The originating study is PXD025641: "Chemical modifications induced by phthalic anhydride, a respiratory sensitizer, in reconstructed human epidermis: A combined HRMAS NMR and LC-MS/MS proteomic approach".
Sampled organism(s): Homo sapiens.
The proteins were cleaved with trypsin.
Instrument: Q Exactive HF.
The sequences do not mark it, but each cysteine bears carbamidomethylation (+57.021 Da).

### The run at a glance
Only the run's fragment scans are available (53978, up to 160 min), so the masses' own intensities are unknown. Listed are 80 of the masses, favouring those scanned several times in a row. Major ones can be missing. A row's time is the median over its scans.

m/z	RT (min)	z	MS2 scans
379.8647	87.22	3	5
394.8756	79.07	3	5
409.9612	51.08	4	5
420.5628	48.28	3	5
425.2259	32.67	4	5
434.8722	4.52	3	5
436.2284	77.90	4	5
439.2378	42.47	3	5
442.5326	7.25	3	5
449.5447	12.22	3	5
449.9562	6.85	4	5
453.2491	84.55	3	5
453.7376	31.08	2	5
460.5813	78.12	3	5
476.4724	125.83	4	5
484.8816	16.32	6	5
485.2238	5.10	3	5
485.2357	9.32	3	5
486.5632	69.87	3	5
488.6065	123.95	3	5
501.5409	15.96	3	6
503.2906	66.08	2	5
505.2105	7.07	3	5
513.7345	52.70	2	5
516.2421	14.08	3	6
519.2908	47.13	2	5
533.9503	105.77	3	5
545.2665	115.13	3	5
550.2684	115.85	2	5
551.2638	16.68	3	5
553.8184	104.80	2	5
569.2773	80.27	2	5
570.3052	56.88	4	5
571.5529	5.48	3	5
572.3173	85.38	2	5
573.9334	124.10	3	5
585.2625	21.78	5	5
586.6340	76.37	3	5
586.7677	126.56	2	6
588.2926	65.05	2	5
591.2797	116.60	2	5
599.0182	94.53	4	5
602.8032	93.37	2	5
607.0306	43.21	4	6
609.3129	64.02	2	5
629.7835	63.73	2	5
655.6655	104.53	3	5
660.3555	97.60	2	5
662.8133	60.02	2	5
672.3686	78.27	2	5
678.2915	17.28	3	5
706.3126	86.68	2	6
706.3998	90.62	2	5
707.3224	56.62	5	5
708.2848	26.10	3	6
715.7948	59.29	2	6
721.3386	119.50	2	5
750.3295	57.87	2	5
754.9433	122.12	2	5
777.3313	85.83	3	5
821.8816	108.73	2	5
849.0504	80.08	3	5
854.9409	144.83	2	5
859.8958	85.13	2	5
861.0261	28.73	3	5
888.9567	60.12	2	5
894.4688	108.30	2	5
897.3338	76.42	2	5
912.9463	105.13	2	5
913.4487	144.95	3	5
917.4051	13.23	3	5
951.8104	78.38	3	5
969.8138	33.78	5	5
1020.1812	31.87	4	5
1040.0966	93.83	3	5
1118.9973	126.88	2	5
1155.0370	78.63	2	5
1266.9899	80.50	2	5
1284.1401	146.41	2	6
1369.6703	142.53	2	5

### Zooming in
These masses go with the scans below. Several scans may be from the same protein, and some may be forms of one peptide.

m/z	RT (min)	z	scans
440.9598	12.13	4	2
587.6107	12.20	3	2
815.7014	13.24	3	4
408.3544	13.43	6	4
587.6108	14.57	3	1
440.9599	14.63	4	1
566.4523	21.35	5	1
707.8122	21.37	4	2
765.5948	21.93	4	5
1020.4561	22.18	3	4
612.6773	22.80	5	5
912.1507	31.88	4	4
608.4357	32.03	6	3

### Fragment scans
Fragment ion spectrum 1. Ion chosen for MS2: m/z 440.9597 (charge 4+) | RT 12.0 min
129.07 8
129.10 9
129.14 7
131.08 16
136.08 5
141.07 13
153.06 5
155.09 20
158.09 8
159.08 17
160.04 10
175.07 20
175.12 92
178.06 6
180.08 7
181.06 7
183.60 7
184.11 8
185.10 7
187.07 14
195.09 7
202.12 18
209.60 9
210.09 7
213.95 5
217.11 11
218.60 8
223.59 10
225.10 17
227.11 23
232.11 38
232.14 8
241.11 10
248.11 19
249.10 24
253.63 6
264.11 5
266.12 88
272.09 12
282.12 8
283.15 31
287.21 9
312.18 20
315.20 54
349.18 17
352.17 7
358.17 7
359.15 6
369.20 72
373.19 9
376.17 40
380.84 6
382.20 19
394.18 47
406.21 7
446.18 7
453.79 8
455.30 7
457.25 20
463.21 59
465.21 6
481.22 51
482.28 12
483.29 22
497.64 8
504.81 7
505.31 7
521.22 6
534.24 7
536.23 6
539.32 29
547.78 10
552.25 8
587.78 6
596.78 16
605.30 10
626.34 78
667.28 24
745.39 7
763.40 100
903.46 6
Annotation: 131.08 -> int SA-CO | 141.07 -> int SA-H2O | 158.09 -> y1-NH3 | 159.08 -> int SA | 175.07 -> int SS | 175.12 -> y1 | 185.10 -> y3++ | 187.07 -> int AD | 195.09 -> int GH | 225.10 -> int HS | 232.11 -> b4-H2O++ | 241.11 -> b4++ | 248.11 -> b2-H2O | 249.10 -> b2-NH3 | 264.11 -> int HSG-H2O | 266.12 -> b2 | 282.12 -> int HSG | 312.18 -> y2 | 352.17 -> y3-NH3 | 369.20 -> y3 | 373.19 -> y7-H2O++ | 376.17 -> b3-H2O | 382.20 -> y7++ | 394.18 -> b3 | 463.21 -> b4-H2O | 481.22 -> b4 | 482.28 -> y4 | 534.24 -> b5-H2O | 552.25 -> b5 | 626.34 -> y6 | 667.28 -> b6 | 745.39 -> y7-H2O | 763.40 -> y7
Hits:
1. HQQSADSSRHSGIGHR isolated at M+1 [0.90]

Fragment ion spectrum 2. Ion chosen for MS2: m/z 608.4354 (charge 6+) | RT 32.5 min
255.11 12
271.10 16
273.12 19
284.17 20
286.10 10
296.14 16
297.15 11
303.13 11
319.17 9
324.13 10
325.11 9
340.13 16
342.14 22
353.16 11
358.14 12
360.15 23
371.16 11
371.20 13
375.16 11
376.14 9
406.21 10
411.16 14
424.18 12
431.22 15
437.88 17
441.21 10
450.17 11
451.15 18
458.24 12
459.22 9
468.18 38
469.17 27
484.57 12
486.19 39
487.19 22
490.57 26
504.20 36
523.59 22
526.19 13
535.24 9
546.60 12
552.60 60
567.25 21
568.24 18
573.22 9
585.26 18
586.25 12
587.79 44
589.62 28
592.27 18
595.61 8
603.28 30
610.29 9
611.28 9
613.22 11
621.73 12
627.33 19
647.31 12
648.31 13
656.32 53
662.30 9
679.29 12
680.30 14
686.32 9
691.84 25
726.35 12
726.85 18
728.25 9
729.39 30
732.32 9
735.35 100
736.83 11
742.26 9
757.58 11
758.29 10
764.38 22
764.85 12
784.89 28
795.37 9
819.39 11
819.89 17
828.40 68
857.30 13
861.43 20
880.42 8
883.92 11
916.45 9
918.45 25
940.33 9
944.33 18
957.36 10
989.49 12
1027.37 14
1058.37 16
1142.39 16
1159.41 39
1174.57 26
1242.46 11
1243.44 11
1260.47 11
Annotation: 255.11 -> int GSQ-H2O | 271.10 -> b4-H2O | 273.12 -> int GSQ | 284.17 -> y2 | 296.14 -> int SAH | 303.13 -> int TNS | 324.13 -> int EGH | 353.16 -> int QSH | 358.14 -> b5-H2O | 360.15 -> int SGSQ | 371.20 -> y3 | 376.14 -> b5 | 411.16 -> int SEGH | 431.22 -> y7++ | 437.88 -> y12+++ | 469.17 -> int HSED | 486.19 -> b6-H2O | 490.57 -> y14+++ | 504.20 -> b6 | 523.59 -> y15+++ | 552.60 -> y16+++ | 585.26 -> b7-H2O | 586.25 -> b7-NH3 | 587.79 -> y11++ | 603.28 -> b7 | 610.29 -> y5-NH3 | 627.33 -> y5 | 647.31 -> y12-H2O++ | 656.32 -> y12++ | 686.32 -> b8-H2O | 691.84 -> y13++ | 726.35 -> y14-H2O++ | 726.85 -> y14-H2O++ M+1 | 735.35 -> y14++ | 764.38 -> y6 | 784.89 -> y15++ | 819.39 -> y16-H2O++ | 819.89 -> y16-NH3++ | 828.40 -> y16++ | 861.43 -> y7 | 883.92 -> y17-NH3++ | 918.45 -> y8 | 989.49 -> y9 | 1174.57 -> y11
Hits:
1. GSSGSQVTNSEGHSEDSDTQSVSAHGQAGPHQQSHK [0.90]

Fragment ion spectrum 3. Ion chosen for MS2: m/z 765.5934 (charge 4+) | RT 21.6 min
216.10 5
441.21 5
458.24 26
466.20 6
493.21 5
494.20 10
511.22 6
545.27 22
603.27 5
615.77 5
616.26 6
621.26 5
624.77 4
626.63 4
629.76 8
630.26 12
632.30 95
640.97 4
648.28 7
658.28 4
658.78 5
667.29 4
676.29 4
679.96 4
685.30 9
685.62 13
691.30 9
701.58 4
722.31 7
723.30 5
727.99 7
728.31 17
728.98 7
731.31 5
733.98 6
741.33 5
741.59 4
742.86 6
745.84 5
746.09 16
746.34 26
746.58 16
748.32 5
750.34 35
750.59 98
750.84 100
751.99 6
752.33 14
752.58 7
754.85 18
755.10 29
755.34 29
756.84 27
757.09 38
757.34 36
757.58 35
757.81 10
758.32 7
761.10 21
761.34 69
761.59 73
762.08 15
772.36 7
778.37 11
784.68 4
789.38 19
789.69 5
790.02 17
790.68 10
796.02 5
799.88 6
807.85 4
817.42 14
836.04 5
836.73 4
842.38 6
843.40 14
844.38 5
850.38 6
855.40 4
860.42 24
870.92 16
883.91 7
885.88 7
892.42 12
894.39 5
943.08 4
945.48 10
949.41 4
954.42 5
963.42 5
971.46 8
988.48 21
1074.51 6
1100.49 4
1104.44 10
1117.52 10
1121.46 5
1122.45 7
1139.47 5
Annotation: 216.10 -> b2 | 441.21 -> y4-NH3 | 458.24 -> y4 | 466.20 -> int HEQA | 493.21 -> b5-H2O | 494.20 -> b5-NH3 | 511.22 -> b5 | 545.27 -> y5 | 629.76 -> b12-H2O++ | 630.26 -> b12-NH3++ | 632.30 -> y6 | 640.97 -> y18+++ | 648.28 -> b6 | 658.28 -> b13-H2O++ | 658.78 -> b13-H2O++ M+1 | 691.30 -> b20+++ | 722.31 -> b14-H2O++ | 731.31 -> b14++ | 733.98 -> b21+++ | 761.34 -> precursor-NH3++++ | 761.59 -> precursor-NH3++++ M+1 | 772.36 -> y7-NH3 | 789.38 -> y7 | 799.88 -> y15++ | 807.85 -> b16-NH3++ | 843.40 -> y8-NH3 | 850.38 -> y24+++ | 855.40 -> y16-NH3++ | 860.42 -> y8 | 883.91 -> y17-NH3++ | 892.42 -> y17++ | 894.39 -> b18-H2O++ | 971.46 -> y9-NH3 | 988.48 -> y9 | 1117.52 -> y10 | 1121.46 -> b11-H2O | 1122.45 -> b11-NH3 | 1139.47 -> b11
Hits:
1. QSGTHHTESSSHGQAVSSHEQAR(cit)SSPGER [0.90]

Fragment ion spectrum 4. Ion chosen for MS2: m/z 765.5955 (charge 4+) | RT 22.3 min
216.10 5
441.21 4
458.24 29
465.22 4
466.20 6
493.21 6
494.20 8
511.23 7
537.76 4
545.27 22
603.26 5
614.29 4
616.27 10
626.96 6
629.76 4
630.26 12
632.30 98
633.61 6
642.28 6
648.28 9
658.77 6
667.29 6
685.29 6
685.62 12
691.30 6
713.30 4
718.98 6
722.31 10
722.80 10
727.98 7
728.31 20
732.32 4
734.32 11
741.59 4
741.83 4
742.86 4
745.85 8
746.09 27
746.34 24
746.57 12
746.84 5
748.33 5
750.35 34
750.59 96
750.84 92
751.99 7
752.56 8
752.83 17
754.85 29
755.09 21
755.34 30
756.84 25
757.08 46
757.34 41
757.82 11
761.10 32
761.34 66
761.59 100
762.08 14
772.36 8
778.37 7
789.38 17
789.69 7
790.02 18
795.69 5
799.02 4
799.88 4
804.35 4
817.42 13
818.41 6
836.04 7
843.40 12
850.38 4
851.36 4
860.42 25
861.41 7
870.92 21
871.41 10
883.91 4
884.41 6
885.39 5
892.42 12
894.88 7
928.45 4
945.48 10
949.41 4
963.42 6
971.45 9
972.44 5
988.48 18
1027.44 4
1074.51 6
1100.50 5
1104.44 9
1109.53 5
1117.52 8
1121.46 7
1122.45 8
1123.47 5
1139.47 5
Same precursor as scan 3. Shared peaks include scan 3's y6, y7, y8, y9, y10, y15++, y17++ and y24+++.
Annotation: 216.10 -> b2 | 441.21 -> y4-NH3 | 458.24 -> y4 | 466.20 -> int HEQA | 493.21 -> b5-H2O | 494.20 -> b5-NH3 | 511.23 -> b5 | 545.27 -> y5 | 614.29 -> y6-H2O | 629.76 -> b12-H2O++ | 632.30 -> y6 | 648.28 -> b6 | 658.77 -> b13-NH3++ | 667.29 -> b13++ | 691.30 -> b20+++ | 722.31 -> b14-H2O++ | 722.80 -> b14-NH3++ | 757.82 -> b15-H2O++ | 761.10 -> precursor-H2O++++ | 761.34 -> precursor-NH3++++ | 761.59 -> precursor-NH3++++ M+1 | 772.36 -> y7-NH3 | 789.38 -> y7 | 799.88 -> y15++ | 843.40 -> y8-NH3 | 850.38 -> y24+++ | 851.36 -> b17-NH3++ | 860.42 -> y8 | 883.91 -> y17-NH3++ | 884.41 -> y17-NH3++ M+1 | 892.42 -> y17++ | 894.88 -> b18-NH3++ | 963.42 -> b19-NH3++ | 971.45 -> y9-NH3 | 988.48 -> y9 | 1027.44 -> b20-H2O++ | 1100.50 -> y10-NH3 | 1117.52 -> y10 | 1121.46 -> b11-H2O | 1122.45 -> b11-NH3 | 1139.47 -> b11
Hits:
1. QSGTHHTESSSHGQAVSSHEQAR(cit)SSPGER [0.90]

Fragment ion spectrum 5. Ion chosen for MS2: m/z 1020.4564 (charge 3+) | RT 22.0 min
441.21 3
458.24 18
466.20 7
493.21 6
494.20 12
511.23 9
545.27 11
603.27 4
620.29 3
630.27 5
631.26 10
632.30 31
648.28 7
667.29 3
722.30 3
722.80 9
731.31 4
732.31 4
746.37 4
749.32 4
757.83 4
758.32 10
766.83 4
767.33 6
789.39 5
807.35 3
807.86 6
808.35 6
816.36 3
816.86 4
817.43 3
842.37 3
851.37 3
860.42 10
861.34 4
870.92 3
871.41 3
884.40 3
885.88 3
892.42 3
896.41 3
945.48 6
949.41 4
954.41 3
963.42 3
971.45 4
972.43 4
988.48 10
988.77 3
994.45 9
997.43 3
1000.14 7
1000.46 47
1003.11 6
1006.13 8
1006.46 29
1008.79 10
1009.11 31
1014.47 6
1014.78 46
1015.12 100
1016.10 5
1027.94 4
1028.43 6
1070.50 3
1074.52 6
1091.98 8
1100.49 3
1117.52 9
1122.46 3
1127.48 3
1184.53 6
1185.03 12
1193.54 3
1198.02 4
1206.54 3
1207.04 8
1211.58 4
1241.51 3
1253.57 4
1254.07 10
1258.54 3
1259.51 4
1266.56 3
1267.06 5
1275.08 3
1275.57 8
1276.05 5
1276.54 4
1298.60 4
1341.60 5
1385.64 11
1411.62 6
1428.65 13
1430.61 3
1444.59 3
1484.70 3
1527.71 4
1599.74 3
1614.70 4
The same neutral mass as scan 3, at another charge and at about the same time. Recurring here: scan 3's y4, y5, y6, y7, y8, y9, y10 and y17++.
Annotation: 441.21 -> y4-NH3 | 458.24 -> y4 | 466.20 -> int HEQA | 493.21 -> b5-H2O | 494.20 -> b5-NH3 | 511.23 -> b5 | 545.27 -> y5 | 620.29 -> a6 | 630.27 -> b6-H2O | 631.26 -> b6-NH3 | 632.30 -> y6 | 648.28 -> b6 | 667.29 -> b13++ | 722.30 -> b14-H2O++ | 722.80 -> b14-NH3++ | 731.31 -> b14++ | 732.31 -> b7-NH3 | 757.83 -> b15-H2O++ | 758.32 -> b15-NH3++ | 766.83 -> b15++ | 767.33 -> b15++ M+1 | 789.39 -> y7 | 807.35 -> b16-H2O++ | 807.86 -> b16-NH3++ | 816.36 -> b16++ | 816.86 -> b16++ M+1 | 851.37 -> b17-NH3++ | 860.42 -> y8 | 861.34 -> b8-NH3 | 892.42 -> y17++ | 963.42 -> b19-NH3++ | 971.45 -> y9-NH3 | 988.48 -> y9 | 1014.47 -> precursor-H2O+++ | 1014.78 -> precursor-NH3+++ | 1015.12 -> precursor-NH3+++ M+1 | 1027.94 -> b20-NH3++ | 1091.98 -> b21-NH3++ | 1100.49 -> b21++ | 1117.52 -> y10 | 1122.46 -> b11-NH3 | 1127.48 -> b22-NH3++ | 1198.02 -> y23-NH3++ | 1206.54 -> y23++ | 1207.04 -> y23++ M+1 | 1258.54 -> b12-H2O | 1259.51 -> b12-NH3 | 1266.56 -> y24-NH3++ | 1267.06 -> y24-NH3++ M+1 | 1275.08 -> y24++ | 1276.54 -> b12 | 1341.60 -> y12 | 1385.64 -> y26-NH3++ | 1411.62 -> y13-NH3 | 1428.65 -> y13 | 1444.59 -> b14-NH3 | 1527.71 -> y14 | 1614.70 -> b16-NH3
Hits:
1. QSGTHHTESSSHGQAVSSHEQAR(cit)SSPGER [0.90]

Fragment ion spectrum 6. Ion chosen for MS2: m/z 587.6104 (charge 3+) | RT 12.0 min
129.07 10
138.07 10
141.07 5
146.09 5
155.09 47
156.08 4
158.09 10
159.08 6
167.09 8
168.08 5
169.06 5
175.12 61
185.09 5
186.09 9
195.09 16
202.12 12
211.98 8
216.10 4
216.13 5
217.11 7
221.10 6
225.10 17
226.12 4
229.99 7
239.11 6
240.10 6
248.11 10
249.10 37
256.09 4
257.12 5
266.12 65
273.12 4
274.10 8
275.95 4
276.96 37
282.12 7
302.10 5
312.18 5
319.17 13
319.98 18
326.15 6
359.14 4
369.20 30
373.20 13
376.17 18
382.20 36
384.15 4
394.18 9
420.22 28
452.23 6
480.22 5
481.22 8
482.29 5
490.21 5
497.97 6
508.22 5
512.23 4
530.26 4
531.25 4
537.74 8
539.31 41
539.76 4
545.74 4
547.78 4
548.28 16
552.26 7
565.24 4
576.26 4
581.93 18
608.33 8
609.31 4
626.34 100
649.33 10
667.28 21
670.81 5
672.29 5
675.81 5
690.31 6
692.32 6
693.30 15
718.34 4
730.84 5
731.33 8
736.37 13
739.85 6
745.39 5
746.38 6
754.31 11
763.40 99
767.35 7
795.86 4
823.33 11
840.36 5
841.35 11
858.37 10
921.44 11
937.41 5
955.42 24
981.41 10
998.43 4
Annotation: 141.07 -> int SA-H2O | 158.09 -> y1-NH3 | 159.08 -> int SA | 167.09 -> int GH-CO | 175.12 -> y1 | 195.09 -> int GH | 216.10 -> int QS | 225.10 -> int HS | 248.11 -> b2-H2O | 249.10 -> b2-NH3 | 256.09 -> int SAD-H2O | 257.12 -> int QQ | 266.12 -> b2 | 274.10 -> int SAD | 282.12 -> int HSG | 312.18 -> y2 | 369.20 -> y3 | 373.20 -> y7-H2O++ | 376.17 -> b3-H2O | 382.20 -> y7++ | 394.18 -> b3 | 481.22 -> b4 | 482.29 -> y4 | 539.31 -> y5 | 552.26 -> b5 | 608.33 -> y6-H2O | 609.31 -> y6-NH3 | 626.34 -> y6 | 667.28 -> b6 | 745.39 -> y7-H2O | 746.38 -> y7-H2O M+1 | 754.31 -> b7 | 763.40 -> y7 | 823.33 -> b8-H2O | 841.35 -> b8
Hits:
1. HQQSADSSRHSGIGHR isolated at M+1 [0.90]

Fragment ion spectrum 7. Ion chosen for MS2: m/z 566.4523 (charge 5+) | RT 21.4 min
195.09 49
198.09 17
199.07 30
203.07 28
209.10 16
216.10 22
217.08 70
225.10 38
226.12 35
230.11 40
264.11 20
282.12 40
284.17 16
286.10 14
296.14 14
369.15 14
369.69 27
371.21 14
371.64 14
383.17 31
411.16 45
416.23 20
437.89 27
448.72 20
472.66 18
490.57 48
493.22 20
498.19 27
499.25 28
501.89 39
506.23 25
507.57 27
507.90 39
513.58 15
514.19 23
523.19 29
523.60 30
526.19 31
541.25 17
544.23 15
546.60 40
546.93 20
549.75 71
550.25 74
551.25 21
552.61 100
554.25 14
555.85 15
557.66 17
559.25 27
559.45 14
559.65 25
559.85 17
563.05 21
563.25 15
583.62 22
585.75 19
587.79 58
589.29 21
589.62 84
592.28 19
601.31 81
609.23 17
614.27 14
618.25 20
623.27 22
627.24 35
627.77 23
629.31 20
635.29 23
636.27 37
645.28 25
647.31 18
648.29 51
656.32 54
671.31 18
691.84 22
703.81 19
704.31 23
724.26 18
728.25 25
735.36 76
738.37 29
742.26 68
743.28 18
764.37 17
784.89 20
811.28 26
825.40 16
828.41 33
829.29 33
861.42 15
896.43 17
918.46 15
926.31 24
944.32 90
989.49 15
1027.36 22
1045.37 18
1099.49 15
Against scan 2, this peptide measures about 817.34 Da lighter. Recurring here: scan 2's y12+++, y13++, y14++, y14+++, y15++, y15+++, y16++ and y16+++.
Annotation: 195.09 -> int GH | 198.09 -> int QS-H2O | 199.07 -> b2-H2O | 203.07 -> int DS | 209.10 -> int AH | 216.10 -> int QS | 217.08 -> b2 | 225.10 -> int HS | 226.12 -> int AGP | 230.11 -> int TQ | 264.11 -> int GHS-H2O | 282.12 -> int GHS | 284.17 -> y2 | 296.14 -> int SAH | 371.21 -> y3 | 371.64 -> b7++ | 383.17 -> a4 | 411.16 -> b4 | 437.89 -> y12+++ | 472.66 -> b9++ | 490.57 -> y14+++ | 498.19 -> b5 | 514.19 -> b10-H2O++ | 523.19 -> b10++ | 523.60 -> y15+++ | 552.61 -> y16+++ | 563.05 -> precursor-NH3^5 | 563.25 -> precursor-NH3^5 M+1 | 587.79 -> y11++ | 609.23 -> b6-H2O | 627.24 -> b6 | 647.31 -> y12-H2O++ | 656.32 -> y12++ | 691.84 -> y13++ | 724.26 -> b7-H2O | 735.36 -> y14++ | 742.26 -> b7 | 764.37 -> y6 | 784.89 -> y15++ | 811.28 -> b8-H2O | 828.41 -> y16++ | 829.29 -> b8 | 918.46 -> y8 | 926.31 -> b9-H2O | 944.32 -> b9 | 989.49 -> y9 | 1027.36 -> b10-H2O | 1045.37 -> b10
Hits:
1. SEGHSEDSDTQSVSAHGQAGPHQQSHK [0.99]

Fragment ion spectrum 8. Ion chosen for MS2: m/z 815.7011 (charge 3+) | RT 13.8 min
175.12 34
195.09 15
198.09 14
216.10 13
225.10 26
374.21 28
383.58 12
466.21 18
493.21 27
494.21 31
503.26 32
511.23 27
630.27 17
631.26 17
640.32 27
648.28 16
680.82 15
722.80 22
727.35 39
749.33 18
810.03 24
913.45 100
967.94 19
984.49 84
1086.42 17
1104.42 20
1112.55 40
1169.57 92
Relative to scan 3, this peptide measures about 614.26 Da lighter. Recurring here: scan 3's b2, b5 and b6. Moved by the same mass: that scan's y7 to 175.12 (y1 here), y9 to 374.21 (y3 here), y10 to 503.26 (y4 here).
Annotation: 175.12 -> y1 | 195.09 -> int HG | 198.09 -> b2-H2O | 216.10 -> b2 | 225.10 -> int SH | 374.21 -> y3 | 466.21 -> int HEQA | 493.21 -> b5-H2O | 494.21 -> b5-NH3 | 503.26 -> y4 | 511.23 -> b5 | 630.27 -> b6-H2O | 631.26 -> b6-NH3 | 640.32 -> y5 | 648.28 -> b6 | 722.80 -> b14-NH3++ | 727.35 -> y6 | 749.33 -> b7 | 810.03 -> precursor-NH3+++ | 913.45 -> y8 | 967.94 -> y18++ | 984.49 -> y9 | 1112.55 -> y10 | 1169.57 -> y11
Hits:
1. QSGTHHTESSSHGQAVSSHEQAR [0.98]

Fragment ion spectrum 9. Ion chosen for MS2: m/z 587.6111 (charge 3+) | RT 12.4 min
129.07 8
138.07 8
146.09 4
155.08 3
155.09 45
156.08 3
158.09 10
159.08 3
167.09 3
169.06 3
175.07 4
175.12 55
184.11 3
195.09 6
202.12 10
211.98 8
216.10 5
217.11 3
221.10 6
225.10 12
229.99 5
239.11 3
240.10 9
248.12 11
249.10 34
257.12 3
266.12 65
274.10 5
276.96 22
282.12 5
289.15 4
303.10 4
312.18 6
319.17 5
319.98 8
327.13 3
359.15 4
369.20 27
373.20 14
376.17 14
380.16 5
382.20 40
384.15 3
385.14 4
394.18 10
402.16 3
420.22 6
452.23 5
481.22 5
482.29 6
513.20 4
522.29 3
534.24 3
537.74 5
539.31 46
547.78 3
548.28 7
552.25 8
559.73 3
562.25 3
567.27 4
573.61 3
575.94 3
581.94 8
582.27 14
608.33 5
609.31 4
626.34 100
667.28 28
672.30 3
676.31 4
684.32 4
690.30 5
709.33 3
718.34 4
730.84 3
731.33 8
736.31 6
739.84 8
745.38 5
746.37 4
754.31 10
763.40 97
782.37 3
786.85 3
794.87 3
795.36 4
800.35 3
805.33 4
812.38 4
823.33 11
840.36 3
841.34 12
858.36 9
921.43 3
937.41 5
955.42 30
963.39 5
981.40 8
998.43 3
Annotation: 158.09 -> y1-NH3 | 159.08 -> int SA | 167.09 -> int GH-CO | 175.07 -> int SS | 175.12 -> y1 | 195.09 -> int GH | 216.10 -> int QS | 225.10 -> int HS | 248.12 -> b2-H2O | 249.10 -> b2-NH3 | 257.12 -> int QQ | 266.12 -> b2 | 274.10 -> int SAD | 282.12 -> int HSG | 312.18 -> y2 | 369.20 -> y3 | 373.20 -> y7-H2O++ | 376.17 -> b3-H2O | 382.20 -> y7++ | 394.18 -> b3 | 402.16 -> int QSAD | 452.23 -> y8-NH3++ | 481.22 -> b4 | 482.29 -> y4 | 522.29 -> y5-NH3 | 534.24 -> b5-H2O | 539.31 -> y5 | 547.78 -> y10++ | 552.25 -> b5 | 559.73 -> b10-NH3++ | 581.94 -> precursor-NH3+++ | 582.27 -> precursor-NH3+++ M+1 | 608.33 -> y6-H2O | 609.31 -> y6-NH3 | 626.34 -> y6 | 667.28 -> b6 | 684.32 -> y13++ | 739.84 -> y14-NH3++ | 745.38 -> y7-H2O | 746.37 -> y7-NH3 | 754.31 -> b7 | 763.40 -> y7 | 812.38 -> y15++ | 823.33 -> b8-H2O | 841.34 -> b8 | 981.40 -> b9-NH3 | 998.43 -> b9
Hits:
1. HQQSADSSR(cit)HSGIGHR [0.90]

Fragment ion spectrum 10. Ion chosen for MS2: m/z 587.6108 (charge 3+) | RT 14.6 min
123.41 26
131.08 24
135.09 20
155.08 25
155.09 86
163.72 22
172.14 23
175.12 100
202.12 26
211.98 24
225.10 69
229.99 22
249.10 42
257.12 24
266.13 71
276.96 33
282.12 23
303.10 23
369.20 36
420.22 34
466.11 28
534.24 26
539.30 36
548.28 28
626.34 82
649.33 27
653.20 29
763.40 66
Same precursor as scan 9, but 2 min later. A modification may sit on another residue here, which would move the fragments between the two sites. Recurring here: scan 9's b2, y1, y3, y5, y6 and y7.
Annotation: 175.12 -> y1 | 225.10 -> int HS | 249.10 -> b2-NH3 | 266.13 -> b2 | 282.12 -> int HSG | 369.20 -> y3 | 539.30 -> y5 | 626.34 -> y6 | 763.40 -> y7
Hits:
1. HQQ(deam)SADSSRHSGIGHR [0.50]
2. HQQSADSSRHSGIGHR isolated at M+1 [0.30]
Deamidation and a 13C precursor both add about 1 Da.

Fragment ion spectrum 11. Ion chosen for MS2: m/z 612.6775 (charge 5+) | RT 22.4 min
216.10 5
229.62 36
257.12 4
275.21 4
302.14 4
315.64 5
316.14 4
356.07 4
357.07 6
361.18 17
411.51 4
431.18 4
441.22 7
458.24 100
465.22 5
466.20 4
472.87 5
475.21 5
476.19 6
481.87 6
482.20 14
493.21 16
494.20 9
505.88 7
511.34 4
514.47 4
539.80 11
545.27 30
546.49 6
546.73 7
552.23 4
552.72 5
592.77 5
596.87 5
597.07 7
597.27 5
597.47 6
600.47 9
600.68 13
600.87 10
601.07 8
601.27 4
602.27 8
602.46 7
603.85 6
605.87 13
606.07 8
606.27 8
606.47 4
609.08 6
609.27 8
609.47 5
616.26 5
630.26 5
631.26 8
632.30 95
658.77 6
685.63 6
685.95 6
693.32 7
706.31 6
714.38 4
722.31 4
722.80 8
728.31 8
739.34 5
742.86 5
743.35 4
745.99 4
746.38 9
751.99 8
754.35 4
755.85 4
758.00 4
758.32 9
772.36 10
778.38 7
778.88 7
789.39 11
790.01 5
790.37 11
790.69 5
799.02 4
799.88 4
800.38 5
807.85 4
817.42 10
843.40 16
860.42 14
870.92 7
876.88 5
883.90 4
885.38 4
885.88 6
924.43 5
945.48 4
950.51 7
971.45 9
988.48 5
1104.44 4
Annotation: 216.10 -> b2 | 229.62 -> y4++ | 257.12 -> int GQA | 315.64 -> b6-H2O++ | 316.14 -> b6-NH3++ | 361.18 -> y3 | 431.18 -> b8-NH3++ | 441.22 -> y4-NH3 | 458.24 -> y4 | 466.20 -> int HEQA | 482.20 -> int SHEQ | 493.21 -> b5-H2O | 494.20 -> b5-NH3 | 545.27 -> y5 | 609.08 -> precursor-H2O^5 | 609.27 -> precursor-NH3^5 | 609.47 -> precursor-NH3^5 M+1 | 630.26 -> b12-NH3++ | 631.26 -> b6-NH3 | 632.30 -> y6 | 658.77 -> b13-NH3++ | 706.31 -> y13-NH3++ | 722.31 -> b14-H2O++ | 722.80 -> b14-NH3++ | 755.85 -> y14-NH3++ | 758.32 -> b15-NH3++ | 772.36 -> y7-NH3 | 789.39 -> y7 | 799.88 -> y15++ | 800.38 -> y15++ M+1 | 807.85 -> b16-NH3++ | 843.40 -> y8-NH3 | 860.42 -> y8 | 883.90 -> y17-NH3++ | 971.45 -> y9-NH3 | 988.48 -> y9
Hits:
1. QSGTHHTESSSHGQAVSSHEQAR(cit)SSPGER [0.40]

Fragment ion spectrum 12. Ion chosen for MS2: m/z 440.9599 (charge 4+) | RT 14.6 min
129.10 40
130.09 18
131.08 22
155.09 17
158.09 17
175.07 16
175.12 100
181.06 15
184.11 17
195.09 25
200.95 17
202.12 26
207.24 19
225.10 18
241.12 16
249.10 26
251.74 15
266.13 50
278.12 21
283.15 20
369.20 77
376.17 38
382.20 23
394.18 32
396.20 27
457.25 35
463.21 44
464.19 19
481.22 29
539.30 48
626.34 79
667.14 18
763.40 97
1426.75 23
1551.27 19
Annotation: 158.09 -> y1-NH3 | 175.07 -> int SS | 175.12 -> y1 | 195.09 -> int GH | 225.10 -> int HS | 249.10 -> b2-NH3 | 266.13 -> b2 | 369.20 -> y3 | 376.17 -> b3-H2O | 382.20 -> y7++ | 394.18 -> b3 | 463.21 -> b4-H2O | 481.22 -> b4 | 539.30 -> y5 | 626.34 -> y6 | 763.40 -> y7
Hits:
1. HQQSADSSRHSGIGHR isolated at M+1 [0.85]

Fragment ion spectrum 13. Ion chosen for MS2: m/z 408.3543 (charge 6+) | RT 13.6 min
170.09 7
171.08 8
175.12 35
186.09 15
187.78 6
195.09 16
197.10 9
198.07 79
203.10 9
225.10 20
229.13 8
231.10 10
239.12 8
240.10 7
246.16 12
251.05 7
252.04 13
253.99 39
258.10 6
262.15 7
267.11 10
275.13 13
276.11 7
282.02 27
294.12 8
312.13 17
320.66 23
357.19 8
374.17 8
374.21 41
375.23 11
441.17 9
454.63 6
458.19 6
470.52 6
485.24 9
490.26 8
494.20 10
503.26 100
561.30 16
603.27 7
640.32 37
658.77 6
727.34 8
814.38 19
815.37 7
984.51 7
The same neutral mass as scan 8, in a different charge state and at about the same time. The peaks in common include scan 8's y1, y3, y4, y5 and y6.
Annotation: 175.12 -> y1 | 186.09 -> int GQ | 195.09 -> int HG | 197.10 -> int SH-CO | 203.10 -> int TE-CO | 225.10 -> int SH | 229.13 -> y2-NH3 | 231.10 -> int TE | 239.12 -> int TH | 246.16 -> y2 | 267.11 -> int HE | 275.13 -> int HH | 294.12 -> int SSH-H2O | 312.13 -> int SSH | 320.66 -> y5++ | 357.19 -> y3-NH3 | 374.17 -> b4 | 374.21 -> y3 | 441.17 -> int SSHE | 485.24 -> y4-H2O | 494.20 -> b5-NH3 | 503.26 -> y4 | 640.32 -> y5 | 658.77 -> b13-NH3++ | 727.34 -> y6 | 814.38 -> y7
Hits:
1. QSGTHHTESSSHGQAVSSHEQAR [0.90]

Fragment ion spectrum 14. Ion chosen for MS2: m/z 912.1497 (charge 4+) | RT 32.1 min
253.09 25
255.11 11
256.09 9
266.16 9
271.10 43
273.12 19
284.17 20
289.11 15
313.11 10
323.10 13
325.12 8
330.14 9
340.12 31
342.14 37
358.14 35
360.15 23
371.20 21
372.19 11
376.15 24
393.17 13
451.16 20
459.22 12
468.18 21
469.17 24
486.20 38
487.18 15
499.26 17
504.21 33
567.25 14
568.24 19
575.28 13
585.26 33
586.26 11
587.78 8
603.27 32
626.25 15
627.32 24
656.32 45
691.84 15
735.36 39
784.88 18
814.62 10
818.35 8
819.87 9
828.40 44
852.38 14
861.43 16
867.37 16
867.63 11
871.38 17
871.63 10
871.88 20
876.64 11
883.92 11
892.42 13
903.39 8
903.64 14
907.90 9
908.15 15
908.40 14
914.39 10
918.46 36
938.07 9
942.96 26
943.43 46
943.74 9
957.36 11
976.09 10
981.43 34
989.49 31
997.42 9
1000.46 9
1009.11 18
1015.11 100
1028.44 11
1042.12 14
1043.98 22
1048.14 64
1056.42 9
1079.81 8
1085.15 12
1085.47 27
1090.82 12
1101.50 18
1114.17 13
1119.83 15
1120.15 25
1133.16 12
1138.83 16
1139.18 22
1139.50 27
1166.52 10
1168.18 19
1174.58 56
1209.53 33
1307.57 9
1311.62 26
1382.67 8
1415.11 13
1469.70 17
Same neutral mass as scan 2, in a different charge state and at about the same time. The peaks in common include scan 2's y9, y11, y11++, y12++, y13++, y14++, y15++ and y16++.
Annotation: 255.11 -> int GSQ-H2O | 266.16 -> y2-H2O | 271.10 -> b4-H2O | 273.12 -> int GSQ | 284.17 -> y2 | 289.11 -> b4 | 358.14 -> b5-H2O | 360.15 -> int SGSQ | 371.20 -> y3 | 372.19 -> int GSQV | 376.15 -> b5 | 469.17 -> int HSED | 486.20 -> b6-H2O | 487.18 -> b6-NH3 | 499.26 -> y4 | 504.21 -> b6 | 575.28 -> a7 | 585.26 -> b7-H2O | 586.26 -> b7-NH3 | 587.78 -> y11++ | 603.27 -> b7 | 627.32 -> y5 | 656.32 -> y12++ | 691.84 -> y13++ | 735.36 -> y14++ | 784.88 -> y15++ | 818.35 -> b9 | 828.40 -> y16++ | 852.38 -> y24+++ | 861.43 -> y7 | 871.38 -> y25+++ | 883.92 -> y17-NH3++ | 892.42 -> y17++ | 907.90 -> precursor-NH3++++ | 908.15 -> precursor-NH3++++ M+1 | 908.40 -> precursor-NH3++++ M+2 | 914.39 -> y26+++ | 918.46 -> y8 | 942.96 -> y18++ | 981.43 -> y28+++ | 989.49 -> y9 | 1000.46 -> y19++ | 1015.11 -> y29+++ | 1043.98 -> y20++ | 1048.14 -> y30+++ | 1090.82 -> y31+++ | 1101.50 -> y21++ | 1119.83 -> y32+++ | 1138.83 -> y33+++ | 1174.58 -> y11 | 1209.53 -> y23++ | 1311.62 -> y12 | 1382.67 -> y13 | 1469.70 -> y14
Hits:
1. GSSGSQVTNSEGHSEDSDTQSVSAHGQAGPHQQSHK [0.99]

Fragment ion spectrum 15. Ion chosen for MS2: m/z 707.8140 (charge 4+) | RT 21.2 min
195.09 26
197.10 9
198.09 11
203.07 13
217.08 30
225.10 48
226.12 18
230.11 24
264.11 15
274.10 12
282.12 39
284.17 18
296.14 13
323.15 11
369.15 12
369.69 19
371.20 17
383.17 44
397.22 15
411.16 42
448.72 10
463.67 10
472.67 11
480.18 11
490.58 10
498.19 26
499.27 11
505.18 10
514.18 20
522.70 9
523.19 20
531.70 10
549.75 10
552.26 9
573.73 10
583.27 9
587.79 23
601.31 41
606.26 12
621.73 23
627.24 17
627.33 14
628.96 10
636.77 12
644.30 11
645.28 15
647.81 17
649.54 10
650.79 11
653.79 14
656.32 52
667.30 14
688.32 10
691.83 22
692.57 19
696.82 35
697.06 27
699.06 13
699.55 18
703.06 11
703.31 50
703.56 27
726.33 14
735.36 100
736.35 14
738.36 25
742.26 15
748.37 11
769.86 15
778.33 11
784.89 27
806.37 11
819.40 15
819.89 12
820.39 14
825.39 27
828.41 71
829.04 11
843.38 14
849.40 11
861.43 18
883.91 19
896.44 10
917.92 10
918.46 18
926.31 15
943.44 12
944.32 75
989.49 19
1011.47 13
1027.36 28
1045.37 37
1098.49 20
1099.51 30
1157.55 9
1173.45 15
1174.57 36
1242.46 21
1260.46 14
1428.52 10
Same neutral mass as scan 7, in a different charge state and at about the same time. Shared peaks include scan 7's y9, y11++, y12++, y13++, y14++, y14+++, y15++ and y16++.
Annotation: 195.09 -> int GH | 197.10 -> int HS-CO | 203.07 -> int DS | 217.08 -> b2 | 225.10 -> int HS | 226.12 -> int AGP | 230.11 -> int TQ | 264.11 -> int GHS-H2O | 274.10 -> b3 | 282.12 -> int GHS | 284.17 -> y2 | 296.14 -> int SAH | 323.15 -> int HGQ | 371.20 -> y3 | 383.17 -> a4 | 411.16 -> b4 | 463.67 -> b9-H2O++ | 472.67 -> b9++ | 480.18 -> b5-H2O | 490.58 -> y14+++ | 498.19 -> b5 | 499.27 -> y4 | 514.18 -> b10-H2O++ | 523.19 -> b10++ | 587.79 -> y11++ | 621.73 -> b12-H2O++ | 627.24 -> b6 | 627.33 -> y5 | 647.81 -> y12-NH3++ | 653.79 -> y25++++ | 656.32 -> y12++ | 691.83 -> y13++ | 703.31 -> precursor-H2O++++ | 703.56 -> precursor-NH3++++ | 735.36 -> y14++ | 742.26 -> b7 | 784.89 -> y15++ | 819.40 -> y16-H2O++ | 819.89 -> y16-NH3++ | 820.39 -> y16-NH3++ M+1 | 828.41 -> y16++ | 861.43 -> y7 | 883.91 -> y17-NH3++ | 918.46 -> y8 | 926.31 -> b9-H2O | 944.32 -> b9 | 989.49 -> y9 | 1027.36 -> b10-H2O | 1045.37 -> b10 | 1157.55 -> y11-NH3 | 1174.57 -> y11 | 1242.46 -> b12-H2O | 1260.46 -> b12
Hits:
1. SEGHSEDSDTQSVSAHGQAGPHQQSHK [0.99]

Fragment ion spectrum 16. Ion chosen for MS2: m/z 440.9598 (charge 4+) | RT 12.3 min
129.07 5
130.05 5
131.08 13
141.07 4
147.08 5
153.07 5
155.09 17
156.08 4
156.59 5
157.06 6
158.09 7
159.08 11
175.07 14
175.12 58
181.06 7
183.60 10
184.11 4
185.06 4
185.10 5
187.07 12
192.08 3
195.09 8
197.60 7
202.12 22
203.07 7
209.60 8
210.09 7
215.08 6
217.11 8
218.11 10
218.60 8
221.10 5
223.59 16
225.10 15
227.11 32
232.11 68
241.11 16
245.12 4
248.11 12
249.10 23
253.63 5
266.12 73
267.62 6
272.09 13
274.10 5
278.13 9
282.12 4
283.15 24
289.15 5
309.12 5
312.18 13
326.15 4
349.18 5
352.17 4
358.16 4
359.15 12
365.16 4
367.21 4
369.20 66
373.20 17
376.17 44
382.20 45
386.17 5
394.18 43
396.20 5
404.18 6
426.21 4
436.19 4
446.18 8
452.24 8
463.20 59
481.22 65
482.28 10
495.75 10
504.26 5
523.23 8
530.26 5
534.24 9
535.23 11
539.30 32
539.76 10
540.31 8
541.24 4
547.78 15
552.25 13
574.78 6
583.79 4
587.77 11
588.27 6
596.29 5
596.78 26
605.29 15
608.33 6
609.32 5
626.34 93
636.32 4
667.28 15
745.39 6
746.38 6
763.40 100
Same neutral mass as scan 9, in a different charge state and at about the same time. Recurring here: that scan's y2, y3, y4, y5, y6, y7, y7++ and y10++.
Annotation: 131.08 -> int SA-CO | 141.07 -> int SA-H2O | 147.08 -> int SS-CO | 156.59 -> y2++ | 157.06 -> int SS-H2O | 158.09 -> y1-NH3 | 159.08 -> int SA | 175.07 -> int SS | 175.12 -> y1 | 185.06 -> int DS-H2O | 185.10 -> y3++ | 187.07 -> int AD | 195.09 -> int GH | 197.60 -> b3++ | 203.07 -> int DS | 225.10 -> int HS | 232.11 -> b4-H2O++ | 241.11 -> b4++ | 248.11 -> b2-H2O | 249.10 -> b2-NH3 | 266.12 -> b2 | 267.62 -> b5-H2O++ | 274.10 -> int SAD | 282.12 -> int HSG | 312.18 -> y2 | 352.17 -> y3-NH3 | 369.20 -> y3 | 373.20 -> y7-H2O++ | 376.17 -> b3-H2O | 382.20 -> y7++ | 394.18 -> b3 | 463.20 -> b4-H2O | 481.22 -> b4 | 482.28 -> y4 | 495.75 -> y9-NH3++ | 504.26 -> y9++ | 534.24 -> b5-H2O | 535.23 -> b5-NH3 | 539.30 -> y5 | 547.78 -> y10++ | 552.25 -> b5 | 596.29 -> y11-H2O++ | 596.78 -> y11-NH3++ | 605.29 -> y11++ | 608.33 -> y6-H2O | 626.34 -> y6 | 667.28 -> b6 | 745.39 -> y7-H2O | 763.40 -> y7
Hits:
1. HQQSADSSR(cit)HSGIGHR [0.90]

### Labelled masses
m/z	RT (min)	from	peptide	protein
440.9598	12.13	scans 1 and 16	HQQSADSSR(cit)HSGIGHR	FLG
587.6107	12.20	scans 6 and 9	HQQSADSSR(cit)HSGIGHR	FLG
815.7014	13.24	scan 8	QSGTHHTESSSHGQAVSSHEQAR	FLG
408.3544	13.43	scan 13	QSGTHHTESSSHGQAVSSHEQAR	FLG
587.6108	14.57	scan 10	HQQ(deam)SADSSRHSGIGHR (uncertain)	FLG
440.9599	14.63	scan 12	HQQSADSSRHSGIGHR isolated at M+1	FLG
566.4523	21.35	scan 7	SEGHSEDSDTQSVSAHGQAGPHQQSHK	FLG
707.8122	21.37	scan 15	SEGHSEDSDTQSVSAHGQAGPHQQSHK	FLG
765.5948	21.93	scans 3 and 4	QSGTHHTESSSHGQAVSSHEQAR(cit)SSPGER	FLG
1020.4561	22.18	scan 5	QSGTHHTESSSHGQAVSSHEQAR(cit)SSPGER	FLG
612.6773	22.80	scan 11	QSGTHHTESSSHGQAVSSHEQAR(cit)SSPGER (only a guess)	FLG, if the peptide is right
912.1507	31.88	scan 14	GSSGSQVTNSEGHSEDSDTQSVSAHGQAGPHQQSHK	FLG
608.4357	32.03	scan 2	GSSGSQVTNSEGHSEDSDTQSVSAHGQAGPHQQSHK	FLG

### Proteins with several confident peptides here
- Scans 1, 2, 3, 4, 5, 6, 7, 8, 9, 10, 12, 13, 14, 15 and 16: 5 peptides of Filaggrin (FLG, P20930). These scans cover residues 1328-1356, 1361-1376 and 1389-1424 of its 4061 residues. Scan 11 may belong here too.